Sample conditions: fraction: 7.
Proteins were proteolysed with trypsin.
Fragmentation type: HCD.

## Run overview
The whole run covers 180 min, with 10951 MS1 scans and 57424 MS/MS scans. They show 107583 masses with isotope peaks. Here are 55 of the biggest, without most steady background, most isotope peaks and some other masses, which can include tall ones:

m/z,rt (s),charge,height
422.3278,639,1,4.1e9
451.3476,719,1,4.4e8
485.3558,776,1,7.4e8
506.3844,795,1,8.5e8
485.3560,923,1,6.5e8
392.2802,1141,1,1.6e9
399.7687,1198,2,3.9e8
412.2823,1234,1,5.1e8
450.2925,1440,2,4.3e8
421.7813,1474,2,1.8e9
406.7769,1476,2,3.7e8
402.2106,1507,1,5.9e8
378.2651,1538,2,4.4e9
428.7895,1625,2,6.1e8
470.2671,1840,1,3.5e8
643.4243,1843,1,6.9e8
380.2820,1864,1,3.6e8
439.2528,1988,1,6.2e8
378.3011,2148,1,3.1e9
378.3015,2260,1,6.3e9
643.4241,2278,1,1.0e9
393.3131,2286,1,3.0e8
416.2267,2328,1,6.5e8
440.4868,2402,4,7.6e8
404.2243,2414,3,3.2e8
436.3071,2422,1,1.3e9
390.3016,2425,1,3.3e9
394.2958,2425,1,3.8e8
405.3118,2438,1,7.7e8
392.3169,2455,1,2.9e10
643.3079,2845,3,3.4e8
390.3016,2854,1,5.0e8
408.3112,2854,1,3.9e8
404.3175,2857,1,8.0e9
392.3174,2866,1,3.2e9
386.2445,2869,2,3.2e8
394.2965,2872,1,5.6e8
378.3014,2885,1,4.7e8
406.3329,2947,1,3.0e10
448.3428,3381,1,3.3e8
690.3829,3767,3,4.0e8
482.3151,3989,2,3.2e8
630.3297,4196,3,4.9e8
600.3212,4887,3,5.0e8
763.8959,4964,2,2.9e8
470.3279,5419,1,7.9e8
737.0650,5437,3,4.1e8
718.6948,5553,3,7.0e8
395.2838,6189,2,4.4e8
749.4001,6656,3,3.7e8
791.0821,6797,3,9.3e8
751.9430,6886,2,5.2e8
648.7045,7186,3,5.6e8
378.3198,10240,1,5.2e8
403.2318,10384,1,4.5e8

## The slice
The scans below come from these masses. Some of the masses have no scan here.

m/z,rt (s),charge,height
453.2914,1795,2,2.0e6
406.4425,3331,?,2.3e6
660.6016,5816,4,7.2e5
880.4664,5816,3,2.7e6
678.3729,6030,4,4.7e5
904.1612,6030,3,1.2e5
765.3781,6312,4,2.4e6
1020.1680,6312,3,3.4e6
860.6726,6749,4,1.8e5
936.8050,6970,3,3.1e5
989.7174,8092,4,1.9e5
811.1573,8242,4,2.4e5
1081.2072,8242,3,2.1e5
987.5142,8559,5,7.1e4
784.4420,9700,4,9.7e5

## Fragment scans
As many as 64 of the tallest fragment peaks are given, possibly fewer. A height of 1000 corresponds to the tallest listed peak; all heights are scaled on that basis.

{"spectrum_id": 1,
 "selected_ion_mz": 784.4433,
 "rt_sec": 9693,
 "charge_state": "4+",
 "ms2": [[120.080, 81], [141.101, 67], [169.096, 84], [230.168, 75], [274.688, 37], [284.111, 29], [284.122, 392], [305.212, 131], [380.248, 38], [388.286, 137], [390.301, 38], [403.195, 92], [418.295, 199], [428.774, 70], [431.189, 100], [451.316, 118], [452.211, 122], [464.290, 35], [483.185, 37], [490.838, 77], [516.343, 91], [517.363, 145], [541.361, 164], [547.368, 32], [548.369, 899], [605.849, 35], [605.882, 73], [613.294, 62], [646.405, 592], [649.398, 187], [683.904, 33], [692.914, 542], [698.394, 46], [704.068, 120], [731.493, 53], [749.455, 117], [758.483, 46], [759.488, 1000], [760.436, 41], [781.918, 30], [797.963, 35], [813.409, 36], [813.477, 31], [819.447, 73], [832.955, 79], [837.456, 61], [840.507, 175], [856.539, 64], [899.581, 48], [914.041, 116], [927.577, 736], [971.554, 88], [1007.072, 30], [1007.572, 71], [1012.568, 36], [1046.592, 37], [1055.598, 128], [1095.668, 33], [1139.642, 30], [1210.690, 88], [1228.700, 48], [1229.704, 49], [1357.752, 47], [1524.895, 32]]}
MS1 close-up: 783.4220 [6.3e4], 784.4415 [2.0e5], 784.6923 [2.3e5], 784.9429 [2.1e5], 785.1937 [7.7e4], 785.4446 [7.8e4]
Best candidate: (+304.21)-IDIIPN(+0.98)PQERTLTLVDTGIGMTK(+304.21), probability 70%; or other, probability 30%
Annotation: 305.212 [intact tag], 390.301 [a1], 403.195 [internal-IGMT], 418.295 [b1], 451.316 [y1], 646.405 [b3], 731.493 [a4], 759.488 [b4], 856.539 [b5]

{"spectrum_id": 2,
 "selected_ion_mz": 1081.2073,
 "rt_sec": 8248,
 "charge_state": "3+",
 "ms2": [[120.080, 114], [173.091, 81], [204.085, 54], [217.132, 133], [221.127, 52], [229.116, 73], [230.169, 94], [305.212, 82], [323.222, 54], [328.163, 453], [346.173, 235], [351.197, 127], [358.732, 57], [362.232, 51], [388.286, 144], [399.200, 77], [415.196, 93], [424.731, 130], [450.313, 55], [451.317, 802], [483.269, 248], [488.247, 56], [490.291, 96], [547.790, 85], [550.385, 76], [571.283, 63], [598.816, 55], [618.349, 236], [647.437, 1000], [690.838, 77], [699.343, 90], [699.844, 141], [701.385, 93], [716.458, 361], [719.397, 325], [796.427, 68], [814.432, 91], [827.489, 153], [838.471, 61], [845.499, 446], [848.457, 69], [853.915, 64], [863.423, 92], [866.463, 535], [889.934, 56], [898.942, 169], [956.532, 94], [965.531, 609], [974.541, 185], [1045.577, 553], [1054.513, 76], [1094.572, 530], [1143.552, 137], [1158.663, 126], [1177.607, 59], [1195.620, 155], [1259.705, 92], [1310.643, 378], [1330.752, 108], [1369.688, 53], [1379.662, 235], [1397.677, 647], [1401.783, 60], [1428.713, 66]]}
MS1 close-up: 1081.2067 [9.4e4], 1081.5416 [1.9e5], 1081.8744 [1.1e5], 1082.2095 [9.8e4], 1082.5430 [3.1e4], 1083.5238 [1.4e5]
Best candidate: (+304.21)-GQGATFVETDSPFTAATLAEES(+79.97)PVK(+304.21), probability 99%
Annotation: 120.080 [immonium F], 173.091 [internal-AT], 229.116 [internal-VE], 305.212 [intact tag], 328.163 [internal-PFT-H2O], 346.173 [internal-PFT], 358.732 [y4-H3PO4²⁺], 362.232 [b1], 451.317 [y1], 488.247 [internal-PFTAA], 490.291 [b2], 550.385 [y2], 618.349 [b4], 647.437 [y3], 701.385 [b5-H2O], 716.458 [y4-H3PO4], 719.397 [b5], 796.427 [y4-H2O], 814.432 [y4], 838.471 [a6], 845.499 [y5-H3PO4], 848.457 [b6-H2O], 866.463 [b6], 965.531 [b7], 974.541 [y6-H3PO4], 1045.577 [y7-H3PO4], 1054.513 [y6-H2O], 1094.572 [b8], 1143.552 [y7], 1158.663 [y8-H3PO4], 1177.607 [b9-H2O], 1195.620 [b9], 1259.705 [y9-H3PO4], 1310.643 [b10], 1330.752 [y10-H3PO4], 1369.688 [a11], 1379.662 [b11-H2O], 1397.677 [b11], 1401.783 [y11-H3PO4], 1428.713 [y10]

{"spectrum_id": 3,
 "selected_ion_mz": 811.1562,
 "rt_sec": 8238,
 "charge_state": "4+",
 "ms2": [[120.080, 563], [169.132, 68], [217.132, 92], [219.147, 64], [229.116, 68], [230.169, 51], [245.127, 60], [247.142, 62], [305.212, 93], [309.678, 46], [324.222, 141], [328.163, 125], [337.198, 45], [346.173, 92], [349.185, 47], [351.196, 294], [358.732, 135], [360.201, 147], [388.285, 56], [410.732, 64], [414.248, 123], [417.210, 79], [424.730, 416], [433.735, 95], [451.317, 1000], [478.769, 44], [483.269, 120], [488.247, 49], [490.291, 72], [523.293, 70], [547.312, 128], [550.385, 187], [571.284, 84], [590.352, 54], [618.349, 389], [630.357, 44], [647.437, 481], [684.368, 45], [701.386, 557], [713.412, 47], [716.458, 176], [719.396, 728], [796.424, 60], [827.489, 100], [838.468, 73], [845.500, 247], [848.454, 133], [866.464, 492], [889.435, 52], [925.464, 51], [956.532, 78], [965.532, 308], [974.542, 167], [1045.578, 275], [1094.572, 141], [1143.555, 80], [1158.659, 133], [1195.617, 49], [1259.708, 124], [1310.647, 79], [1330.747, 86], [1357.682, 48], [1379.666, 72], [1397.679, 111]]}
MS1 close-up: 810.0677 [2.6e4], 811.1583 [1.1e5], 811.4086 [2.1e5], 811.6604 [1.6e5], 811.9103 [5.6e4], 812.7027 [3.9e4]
The same neutral mass as scan 2, at another charge and at about the same time. Shared peaks include scan 2's b8, b9, b10, b11, y1, y2, y3 and y7.
Best candidate: (+304.21)-GQGATFVETDSPFTAATLAEES(+79.97)PVK(+304.21), probability 98%
Annotation: 120.080 [immonium F], 217.132 [internal-PF-CO], 219.147 [internal-FV-CO], 229.116 [internal-VE], 245.127 [internal-PF], 247.142 [internal-FV], 305.212 [intact tag], 324.222 [y3²⁺], 328.163 [internal-PFT-H2O], 346.173 [internal-PFT], 358.732 [y4-H3PO4²⁺], 417.210 [internal-PFTA], 451.317 [y1], 488.247 [internal-PFTAA], 490.291 [b2], 523.293 [y7-H3PO4²⁺], 547.312 [b3], 550.385 [y2], 590.352 [a4], 618.349 [b4], 630.357 [y9-H3PO4²⁺], 647.437 [y3], 701.386 [b5-H2O], 716.458 [y4-H3PO4], 719.396 [b5], 796.424 [y4-H2O], 838.468 [a6], 845.500 [y5-H3PO4], 848.454 [b6-H2O], 866.464 [b6], 925.464 [y5-H2O], 965.532 [b7], 974.542 [y6-H3PO4], 1045.578 [y7-H3PO4], 1094.572 [b8], 1143.555 [y7], 1158.659 [y8-H3PO4], 1195.617 [b9], 1259.708 [y9-H3PO4], 1310.647 [b10], 1330.747 [y10-H3PO4], 1357.682 [y9], 1379.666 [b11-H2O], 1397.679 [b11]

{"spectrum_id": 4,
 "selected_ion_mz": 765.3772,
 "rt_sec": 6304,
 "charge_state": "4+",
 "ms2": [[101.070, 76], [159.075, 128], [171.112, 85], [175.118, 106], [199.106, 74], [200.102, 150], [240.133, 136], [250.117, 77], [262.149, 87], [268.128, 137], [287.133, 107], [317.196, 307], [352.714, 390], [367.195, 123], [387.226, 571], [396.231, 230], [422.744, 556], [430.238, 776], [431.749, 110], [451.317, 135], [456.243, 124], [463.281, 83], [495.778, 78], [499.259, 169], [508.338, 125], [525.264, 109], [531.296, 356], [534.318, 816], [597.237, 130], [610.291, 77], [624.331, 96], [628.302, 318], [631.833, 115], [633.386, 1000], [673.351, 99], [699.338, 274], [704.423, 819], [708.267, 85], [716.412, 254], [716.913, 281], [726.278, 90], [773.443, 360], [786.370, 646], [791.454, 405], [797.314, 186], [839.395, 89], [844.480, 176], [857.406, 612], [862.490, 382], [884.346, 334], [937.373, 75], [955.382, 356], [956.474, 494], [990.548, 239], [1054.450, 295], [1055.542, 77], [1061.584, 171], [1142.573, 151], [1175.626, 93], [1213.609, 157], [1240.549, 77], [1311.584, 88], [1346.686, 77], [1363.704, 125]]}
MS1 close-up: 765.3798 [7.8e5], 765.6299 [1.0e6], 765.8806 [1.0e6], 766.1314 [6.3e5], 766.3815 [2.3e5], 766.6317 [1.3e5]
Best candidate: (+304.21)-GTAVASAQANSTPTSVASVVASAES(+79.97)PASR, probability 99%
Annotation: 101.070 [immonium Q], 159.075 [internal-AS], 171.112 [internal-AV], 175.118 [y1], 199.106 [internal-TP], 200.102 [internal-AQ], 262.149 [y2], 287.133 [internal-SAQ], 430.238 [y4], 456.243 [internal-PTSVA], 463.281 [b2], 499.259 [y5-H3PO4], 534.318 [b3], 597.237 [y5], 628.302 [y6-H3PO4], 633.386 [b4], 699.338 [y7-H3PO4], 704.423 [b5], 708.267 [y6-H2O], 726.278 [y6], 773.443 [b6-H2O], 786.370 [y8-H3PO4], 791.454 [b6], 797.314 [y7], 839.395 [y17-H2O²⁺], 844.480 [b7-H2O], 857.406 [y9-H3PO4], 862.490 [b7], 884.346 [y8], 937.373 [y9-H2O], 955.382 [y9], 956.474 [y10-H3PO4], 990.548 [b8], 1054.450 [y10], 1055.542 [y11-H3PO4], 1061.584 [b9], 1142.573 [y12-H3PO4], 1175.626 [b10], 1213.609 [y13-H3PO4], 1240.549 [y12], 1311.584 [y13], 1346.686 [b12-NH3], 1363.704 [b12]

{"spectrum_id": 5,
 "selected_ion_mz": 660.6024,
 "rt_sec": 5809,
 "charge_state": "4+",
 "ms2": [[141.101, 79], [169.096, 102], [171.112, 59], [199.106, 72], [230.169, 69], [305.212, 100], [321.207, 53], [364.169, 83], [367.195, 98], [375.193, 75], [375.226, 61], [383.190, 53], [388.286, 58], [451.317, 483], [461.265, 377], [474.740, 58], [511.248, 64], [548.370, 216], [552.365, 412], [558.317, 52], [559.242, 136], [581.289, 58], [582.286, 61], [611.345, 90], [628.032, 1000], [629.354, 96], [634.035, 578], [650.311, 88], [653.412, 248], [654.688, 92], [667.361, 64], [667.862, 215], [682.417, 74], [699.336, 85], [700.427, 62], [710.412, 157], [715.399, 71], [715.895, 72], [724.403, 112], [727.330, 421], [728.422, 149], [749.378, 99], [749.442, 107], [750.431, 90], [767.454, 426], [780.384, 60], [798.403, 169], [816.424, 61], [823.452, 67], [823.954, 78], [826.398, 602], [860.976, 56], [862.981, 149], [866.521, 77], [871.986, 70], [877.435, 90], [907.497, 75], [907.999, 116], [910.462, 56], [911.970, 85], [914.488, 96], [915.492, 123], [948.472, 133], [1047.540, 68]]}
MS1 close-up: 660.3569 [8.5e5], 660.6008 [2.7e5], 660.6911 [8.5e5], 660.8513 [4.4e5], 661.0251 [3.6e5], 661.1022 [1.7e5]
Best candidate: (+304.21)-SS(+79.97)PAVPAPTPEGVQAVNTTK(+304.21), probability 85%; or (+304.21)-S(+79.97)SPAVPAPTPEGVQAVNTTK(+304.21), probability 10%
Annotation for the first candidate: 141.101 [internal-PA-CO], 169.096 [internal-PA], 171.112 [internal-AV], 199.106 [internal-PT], 305.212 [intact tag], 367.195 [internal-PAPT], 375.226 [y4-H2O²⁺], 383.190 [internal-PEGV], 451.317 [y1], 461.265 [b2-H3PO4], 511.248 [internal-PEGVQ], 552.365 [y2], 558.317 [b3-H3PO4], 559.242 [b2], 581.289 [internal-PTPEGV], 582.286 [internal-PEGVQA], 629.354 [b4-H3PO4], 653.412 [y3], 667.361 [y10-NH3²⁺], 699.336 [a4], 715.399 [y11-H2O²⁺], 715.895 [y11-NH3²⁺], 724.403 [y11²⁺], 727.330 [b4], 728.422 [b5-H3PO4], 749.442 [y4-H2O], 750.431 [y4-NH3], 767.454 [y4], 798.403 [a5], 823.452 [y13²⁺], 823.954 [y13²⁺ M+1], 826.398 [b5], 866.521 [y5], 907.497 [y15²⁺], 907.999 [y15²⁺ M+1]

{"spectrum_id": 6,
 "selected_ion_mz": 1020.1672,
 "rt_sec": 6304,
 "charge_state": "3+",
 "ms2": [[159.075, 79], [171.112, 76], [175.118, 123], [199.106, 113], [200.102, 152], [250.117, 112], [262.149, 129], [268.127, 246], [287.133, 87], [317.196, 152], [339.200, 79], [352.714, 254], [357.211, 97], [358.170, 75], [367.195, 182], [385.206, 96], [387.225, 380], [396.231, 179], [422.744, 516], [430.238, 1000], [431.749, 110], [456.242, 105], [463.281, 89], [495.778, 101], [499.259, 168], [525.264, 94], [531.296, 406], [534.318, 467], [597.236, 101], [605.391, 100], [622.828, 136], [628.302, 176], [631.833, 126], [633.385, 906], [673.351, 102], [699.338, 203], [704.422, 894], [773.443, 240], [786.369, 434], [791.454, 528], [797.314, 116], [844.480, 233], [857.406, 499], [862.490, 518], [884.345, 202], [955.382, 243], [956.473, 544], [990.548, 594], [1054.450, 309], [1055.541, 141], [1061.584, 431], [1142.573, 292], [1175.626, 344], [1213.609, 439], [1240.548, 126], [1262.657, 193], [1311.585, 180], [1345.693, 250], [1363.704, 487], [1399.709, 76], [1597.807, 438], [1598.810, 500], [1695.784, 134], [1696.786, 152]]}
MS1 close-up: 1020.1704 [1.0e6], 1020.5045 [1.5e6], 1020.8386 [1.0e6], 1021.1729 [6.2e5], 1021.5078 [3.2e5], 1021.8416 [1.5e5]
The same neutral mass as scan 4, at another charge and at about the same time. The peaks in common include scan 4's y4, y5, y7, y8, y9, y10, y12 and y13.
Best candidate: (+304.21)-GTAVASAQANSTPTSVASVVASAES(+79.97)PASR, probability 99%
Annotation: 159.075 [internal-AS], 171.112 [internal-AV], 175.118 [y1], 199.106 [internal-TP], 200.102 [internal-AQ], 262.149 [y2], 287.133 [internal-SAQ], 357.211 [internal-VASV], 358.170 [internal-ASAQ], 385.206 [internal-PTSV], 430.238 [y4], 456.242 [internal-PTSVA], 463.281 [b2], 499.259 [y5-H3PO4], 534.318 [b3], 597.236 [y5], 605.391 [a4], 628.302 [y6-H3PO4], 633.385 [b4], 699.338 [y7-H3PO4], 704.422 [b5], 773.443 [b6-H2O], 786.369 [y8-H3PO4], 791.454 [b6], 797.314 [y7], 844.480 [b7-H2O], 857.406 [y9-H3PO4], 862.490 [b7], 884.345 [y8], 955.382 [y9], 956.473 [y10-H3PO4], 990.548 [b8], 1054.450 [y10], 1055.541 [y11-H3PO4], 1061.584 [b9], 1142.573 [y12-H3PO4], 1175.626 [b10], 1213.609 [y13-H3PO4], 1240.548 [y12], 1262.657 [b11], 1311.585 [y13], 1345.693 [b12-H2O], 1363.704 [b12], 1399.709 [y15-H3PO4], 1597.807 [y17-H3PO4], 1598.810 [y17-H3PO4 M+1], 1695.784 [y17], 1696.786 [y17 M+1]

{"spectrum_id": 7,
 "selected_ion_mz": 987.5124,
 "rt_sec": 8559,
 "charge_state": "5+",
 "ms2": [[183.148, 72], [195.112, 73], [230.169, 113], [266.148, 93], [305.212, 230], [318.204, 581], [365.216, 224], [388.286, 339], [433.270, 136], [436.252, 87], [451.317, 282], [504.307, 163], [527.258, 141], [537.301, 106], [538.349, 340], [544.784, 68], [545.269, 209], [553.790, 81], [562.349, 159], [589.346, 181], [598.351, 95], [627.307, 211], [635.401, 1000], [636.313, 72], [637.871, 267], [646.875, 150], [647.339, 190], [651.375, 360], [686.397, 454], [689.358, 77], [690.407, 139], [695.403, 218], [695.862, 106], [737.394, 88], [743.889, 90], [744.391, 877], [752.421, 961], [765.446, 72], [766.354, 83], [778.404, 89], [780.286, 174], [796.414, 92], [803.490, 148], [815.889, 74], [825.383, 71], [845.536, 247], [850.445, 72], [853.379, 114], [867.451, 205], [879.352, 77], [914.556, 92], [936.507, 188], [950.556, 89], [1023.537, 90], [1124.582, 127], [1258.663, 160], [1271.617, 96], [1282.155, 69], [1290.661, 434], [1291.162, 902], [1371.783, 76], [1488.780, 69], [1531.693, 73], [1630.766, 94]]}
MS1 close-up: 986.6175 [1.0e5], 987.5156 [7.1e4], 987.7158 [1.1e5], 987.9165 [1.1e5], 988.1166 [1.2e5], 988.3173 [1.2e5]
Best candidate: (+304.21)-QAFTPSSTM(+15.99)MEVFLQEK(+304.21)PPAVATSTAAPPPPSS(+79.97)PLPSK(+304.21), probability 95%
Annotation: 195.112 [internal-PP], 266.148 [internal-PPA], 305.212 [intact tag], 318.204 [y3²⁺], 365.216 [internal-PPAV], 433.270 [b1], 436.252 [internal-PPAVA], 451.317 [y1], 504.307 [b2], 537.301 [internal-PPAVAT], 538.349 [y2], 562.349 [internal-EK(+304.21)], 598.351 [y9-H3PO4²⁺], 635.401 [y3], 646.875 [y10-H3PO4²⁺], 647.339 [y9²⁺], 651.375 [b3], 690.407 [internal-QEK(+304.21)], 695.403 [y11-H3PO4²⁺], 695.862 [y10²⁺], 744.391 [y11²⁺], 752.421 [b4], 803.490 [internal-LQEK(+304.21)], 845.536 [y5], 914.556 [y6-H3PO4], 936.507 [b6], 1023.537 [b7], 1124.582 [b8], 1271.617 [b9], 1282.155 [b17-NH3²⁺], 1290.661 [b17²⁺], 1291.162 [b17²⁺ M+1], 1531.693 [b11], 1630.766 [b12]

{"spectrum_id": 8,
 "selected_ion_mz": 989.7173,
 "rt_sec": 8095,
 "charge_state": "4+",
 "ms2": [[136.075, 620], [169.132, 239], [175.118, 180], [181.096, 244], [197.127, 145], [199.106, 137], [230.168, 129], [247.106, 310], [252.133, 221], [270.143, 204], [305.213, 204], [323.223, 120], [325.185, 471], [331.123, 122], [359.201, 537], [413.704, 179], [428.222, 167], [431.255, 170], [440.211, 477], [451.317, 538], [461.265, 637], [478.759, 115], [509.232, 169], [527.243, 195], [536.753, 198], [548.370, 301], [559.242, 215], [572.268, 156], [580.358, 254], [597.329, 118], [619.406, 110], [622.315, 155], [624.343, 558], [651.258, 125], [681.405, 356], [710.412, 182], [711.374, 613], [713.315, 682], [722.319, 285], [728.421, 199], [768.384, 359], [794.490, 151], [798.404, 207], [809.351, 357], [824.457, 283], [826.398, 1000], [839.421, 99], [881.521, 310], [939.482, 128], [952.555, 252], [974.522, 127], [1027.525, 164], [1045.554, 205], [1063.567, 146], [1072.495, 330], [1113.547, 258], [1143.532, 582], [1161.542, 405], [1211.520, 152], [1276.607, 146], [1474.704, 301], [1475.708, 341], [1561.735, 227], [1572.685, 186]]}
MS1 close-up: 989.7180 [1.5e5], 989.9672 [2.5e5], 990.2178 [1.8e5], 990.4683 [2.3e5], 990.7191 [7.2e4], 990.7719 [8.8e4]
Best candidate: (+304.21)-SS(+79.97)PGLYTAPVQDSLQPTAVSPTYSSDISPVS(+79.97)PSR, probability 80%; or (+304.21)-S(+79.97)SPGLYTAPVQDSLQPTAVSPTYSSDISPVS(+79.97)PSR, probability 10%
Annotation for the first candidate: 136.075 [immonium Y], 169.132 [internal-PV-CO], 175.118 [y1], 181.096 [internal-PT-H2O], 197.127 [internal-PV], 199.106 [internal-PT], 252.133 [internal-TAP-H2O], 270.143 [internal-TAP], 305.213 [intact tag], 325.185 [internal-PVQ], 331.123 [internal-QDS], 359.201 [y3], 428.222 [y4-H3PO4], 440.211 [internal-PVQD], 461.265 [b2-H3PO4], 527.243 [internal-PVQDS], 559.242 [b2], 624.343 [y6-H3PO4], 651.258 [internal-PTYSSD], 711.374 [y7-H3PO4], 713.315 [b4], 722.319 [y6], 728.421 [b5-H3PO4], 798.404 [a5], 809.351 [y7], 824.457 [y8-H3PO4], 826.398 [b5], 939.482 [y9-H3PO4], 1063.567 [b8-H3PO4], 1072.495 [b7-H2O], 1113.547 [y11-H3PO4], 1143.532 [b8-H2O], 1161.542 [b8], 1211.520 [y11], 1276.607 [y12-H3PO4], 1474.704 [y14-H3PO4], 1475.708 [y14-H3PO4 M+1], 1561.735 [y15-H3PO4], 1572.685 [y14]

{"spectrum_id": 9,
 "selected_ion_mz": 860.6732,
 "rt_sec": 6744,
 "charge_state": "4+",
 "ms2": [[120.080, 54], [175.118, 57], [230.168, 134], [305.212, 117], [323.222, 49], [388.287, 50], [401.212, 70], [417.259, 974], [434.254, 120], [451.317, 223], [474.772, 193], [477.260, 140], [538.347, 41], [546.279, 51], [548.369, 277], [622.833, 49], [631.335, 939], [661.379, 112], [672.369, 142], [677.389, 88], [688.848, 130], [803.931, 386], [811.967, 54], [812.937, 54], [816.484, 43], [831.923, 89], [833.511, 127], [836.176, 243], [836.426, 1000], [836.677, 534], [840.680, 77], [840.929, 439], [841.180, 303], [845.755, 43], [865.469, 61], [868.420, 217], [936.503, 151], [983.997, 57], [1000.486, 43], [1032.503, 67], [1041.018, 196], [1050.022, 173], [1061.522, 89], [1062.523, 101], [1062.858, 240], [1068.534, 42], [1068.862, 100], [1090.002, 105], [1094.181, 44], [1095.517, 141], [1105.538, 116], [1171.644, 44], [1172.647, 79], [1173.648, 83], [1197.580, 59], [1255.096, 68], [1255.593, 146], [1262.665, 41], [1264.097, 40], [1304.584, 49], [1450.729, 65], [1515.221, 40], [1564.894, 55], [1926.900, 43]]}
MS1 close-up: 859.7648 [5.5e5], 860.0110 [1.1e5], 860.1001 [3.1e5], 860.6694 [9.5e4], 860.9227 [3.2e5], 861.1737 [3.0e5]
Best candidate: (+304.21)-GDLAFGAPGPRPPS(+79.97)PFDDPTDDPERK(+304.21), probability 90%
Annotation: 120.080 [immonium F], 305.212 [intact tag], 417.259 [y4²⁺], 451.317 [y1], 474.772 [y5²⁺], 477.260 [b2], 631.335 [y8²⁺], 661.379 [b4], 672.369 [b11²⁺], 688.848 [y9²⁺], 803.931 [b14-H3PO4²⁺], 816.484 [y4-NH3], 833.511 [y4], 836.176 [p-H3PO4⁴⁺], 865.469 [b6], 868.420 [y12²⁺], 936.503 [b7], 1041.018 [b18-H3PO4²⁺], 1090.002 [b18²⁺], 1197.580 [b21-H3PO4²⁺], 1255.096 [b22-H3PO4²⁺], 1255.593 [b22-H3PO4²⁺ M+1]

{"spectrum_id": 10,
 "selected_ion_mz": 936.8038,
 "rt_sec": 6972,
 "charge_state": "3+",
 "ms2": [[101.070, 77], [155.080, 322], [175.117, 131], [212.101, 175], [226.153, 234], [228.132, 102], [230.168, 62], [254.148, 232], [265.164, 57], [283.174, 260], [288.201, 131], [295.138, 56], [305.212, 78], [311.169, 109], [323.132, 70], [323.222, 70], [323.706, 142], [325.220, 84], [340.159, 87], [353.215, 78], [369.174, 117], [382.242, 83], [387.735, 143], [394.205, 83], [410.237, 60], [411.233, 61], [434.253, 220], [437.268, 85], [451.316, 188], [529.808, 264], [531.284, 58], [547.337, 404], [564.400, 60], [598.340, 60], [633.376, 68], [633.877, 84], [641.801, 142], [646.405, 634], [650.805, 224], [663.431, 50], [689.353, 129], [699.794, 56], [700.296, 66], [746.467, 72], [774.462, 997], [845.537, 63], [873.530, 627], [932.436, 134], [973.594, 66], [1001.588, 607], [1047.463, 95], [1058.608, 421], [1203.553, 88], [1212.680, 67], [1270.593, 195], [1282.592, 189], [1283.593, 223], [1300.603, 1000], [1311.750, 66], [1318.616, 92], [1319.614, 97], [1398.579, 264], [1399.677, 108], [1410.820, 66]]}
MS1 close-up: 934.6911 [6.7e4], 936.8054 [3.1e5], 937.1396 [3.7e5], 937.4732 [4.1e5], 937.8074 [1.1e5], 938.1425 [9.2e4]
Best candidate: (+304.21)-ELVQVQGPGVVPGVDNESASSS(+79.97)IR, probability 40%; or (+304.21)-ELVQVQGPGVVPGVDNESAS(+79.97)SSIR, probability 30%; or (+304.21)-ELVQVQGPGVVPGVDNESASS(+79.97)SIR, probability 25%
Annotation for the first candidate: 101.070 [immonium Q], 155.080 [internal-GP], 175.117 [y1], 212.101 [internal-GPG], 228.132 [internal-VQ], 254.148 [internal-PGV], 288.201 [y2], 305.212 [intact tag], 311.169 [internal-GPGV], 340.159 [internal-QGPG], 353.215 [internal-PGVV], 369.174 [internal-PGVD], 434.253 [b1], 531.284 [y5-H3PO4], 547.337 [b2], 646.405 [b3], 650.805 [y13-H3PO4²⁺], 689.353 [y7-H3PO4], 699.794 [y13²⁺], 700.296 [y6], 746.467 [a4], 774.462 [b4], 845.537 [a5], 873.530 [b5], 932.436 [y9-H3PO4], 973.594 [a6], 1001.588 [b6], 1047.463 [y10-H3PO4], 1058.608 [b7], 1203.553 [y12-H3PO4], 1212.680 [b9], 1300.603 [y13-H3PO4], 1311.750 [b10], 1398.579 [y13], 1399.677 [y14-H3PO4], 1410.820 [b11]

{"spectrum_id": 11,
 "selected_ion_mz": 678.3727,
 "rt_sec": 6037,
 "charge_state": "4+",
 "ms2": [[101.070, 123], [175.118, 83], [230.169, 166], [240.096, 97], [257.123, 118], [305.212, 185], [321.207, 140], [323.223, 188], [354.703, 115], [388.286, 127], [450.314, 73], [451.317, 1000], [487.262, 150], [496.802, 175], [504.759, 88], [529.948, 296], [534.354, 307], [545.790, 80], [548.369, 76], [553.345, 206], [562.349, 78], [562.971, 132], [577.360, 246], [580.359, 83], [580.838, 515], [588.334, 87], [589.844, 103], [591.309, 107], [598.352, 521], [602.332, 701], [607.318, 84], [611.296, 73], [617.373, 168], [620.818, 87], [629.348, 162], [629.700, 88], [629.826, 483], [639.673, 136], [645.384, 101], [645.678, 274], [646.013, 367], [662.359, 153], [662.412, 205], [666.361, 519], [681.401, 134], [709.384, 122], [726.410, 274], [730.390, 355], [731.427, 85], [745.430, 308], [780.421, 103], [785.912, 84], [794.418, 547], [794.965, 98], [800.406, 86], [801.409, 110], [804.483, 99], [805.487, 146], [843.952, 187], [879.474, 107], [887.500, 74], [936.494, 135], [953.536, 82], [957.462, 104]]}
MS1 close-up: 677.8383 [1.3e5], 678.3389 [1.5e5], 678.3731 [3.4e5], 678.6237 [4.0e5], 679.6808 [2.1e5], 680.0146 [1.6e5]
Best candidate: (+304.21)-K(+304.21)DS(+79.97)AIQQQVANLQM(+15.99)K(+304.21), probability 95%
Annotation: 101.070 [immonium Q], 257.123 [internal-QQ], 305.212 [intact tag], 451.317 [y1], 496.802 [b4-H3PO4²⁺], 534.354 [y2-CH4SO], 545.790 [b4²⁺], 553.345 [b5-H3PO4²⁺], 598.352 [y2], 602.332 [b5²⁺], 617.373 [b6-H3PO4²⁺], 662.412 [y3-CH4SO], 666.361 [b6²⁺], 681.401 [b7-H3PO4²⁺], 709.384 [y3-NH3], 726.410 [y3], 730.390 [b7²⁺], 745.430 [b8-H3PO4²⁺], 785.912 [b8-NH3²⁺], 794.418 [b8²⁺], 794.965 [b9-H3PO4²⁺], 843.952 [b9²⁺], 879.474 [b10²⁺], 887.500 [b11-H3PO4²⁺], 936.494 [b11²⁺], 953.536 [y5]

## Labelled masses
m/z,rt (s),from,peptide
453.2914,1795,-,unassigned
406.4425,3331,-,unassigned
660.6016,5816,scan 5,(+304.21)-SS(+79.97)PAVPAPTPEGVQAVNTTK(+304.21) (site uncertain)
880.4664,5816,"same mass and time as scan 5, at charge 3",(+304.21)-SS(+79.97)PAVPAPTPEGVQAVNTTK(+304.21) (site uncertain)
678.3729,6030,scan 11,(+304.21)-K(+304.21)DS(+79.97)AIQQQVANLQM(+15.99)K(+304.21)
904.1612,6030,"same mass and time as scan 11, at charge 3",(+304.21)-K(+304.21)DS(+79.97)AIQQQVANLQM(+15.99)K(+304.21)
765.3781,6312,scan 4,(+304.21)-GTAVASAQANSTPTSVASVVASAES(+79.97)PASR
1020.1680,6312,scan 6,(+304.21)-GTAVASAQANSTPTSVASVVASAES(+79.97)PASR
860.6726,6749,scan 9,(+304.21)-GDLAFGAPGPRPPS(+79.97)PFDDPTDDPERK(+304.21)
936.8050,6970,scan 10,(+304.21)-ELVQVQGPGVVPGVDNESASSS(+79.97)IR (site uncertain)
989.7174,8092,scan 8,(+304.21)-SS(+79.97)PGLYTAPVQDSLQPTAVSPTYSSDISPVS(+79.97)PSR (site uncertain)
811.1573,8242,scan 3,(+304.21)-GQGATFVETDSPFTAATLAEES(+79.97)PVK(+304.21)
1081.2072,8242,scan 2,(+304.21)-GQGATFVETDSPFTAATLAEES(+79.97)PVK(+304.21)
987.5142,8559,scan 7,(+304.21)-QAFTPSSTM(+15.99)MEVFLQEK(+304.21)PPAVATSTAAPPPPSS(+79.97)PLPSK(+304.21)
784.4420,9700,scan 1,(+304.21)-IDIIPN(+0.98)PQERTLTLVDTGIGMTK(+304.21) (uncertain)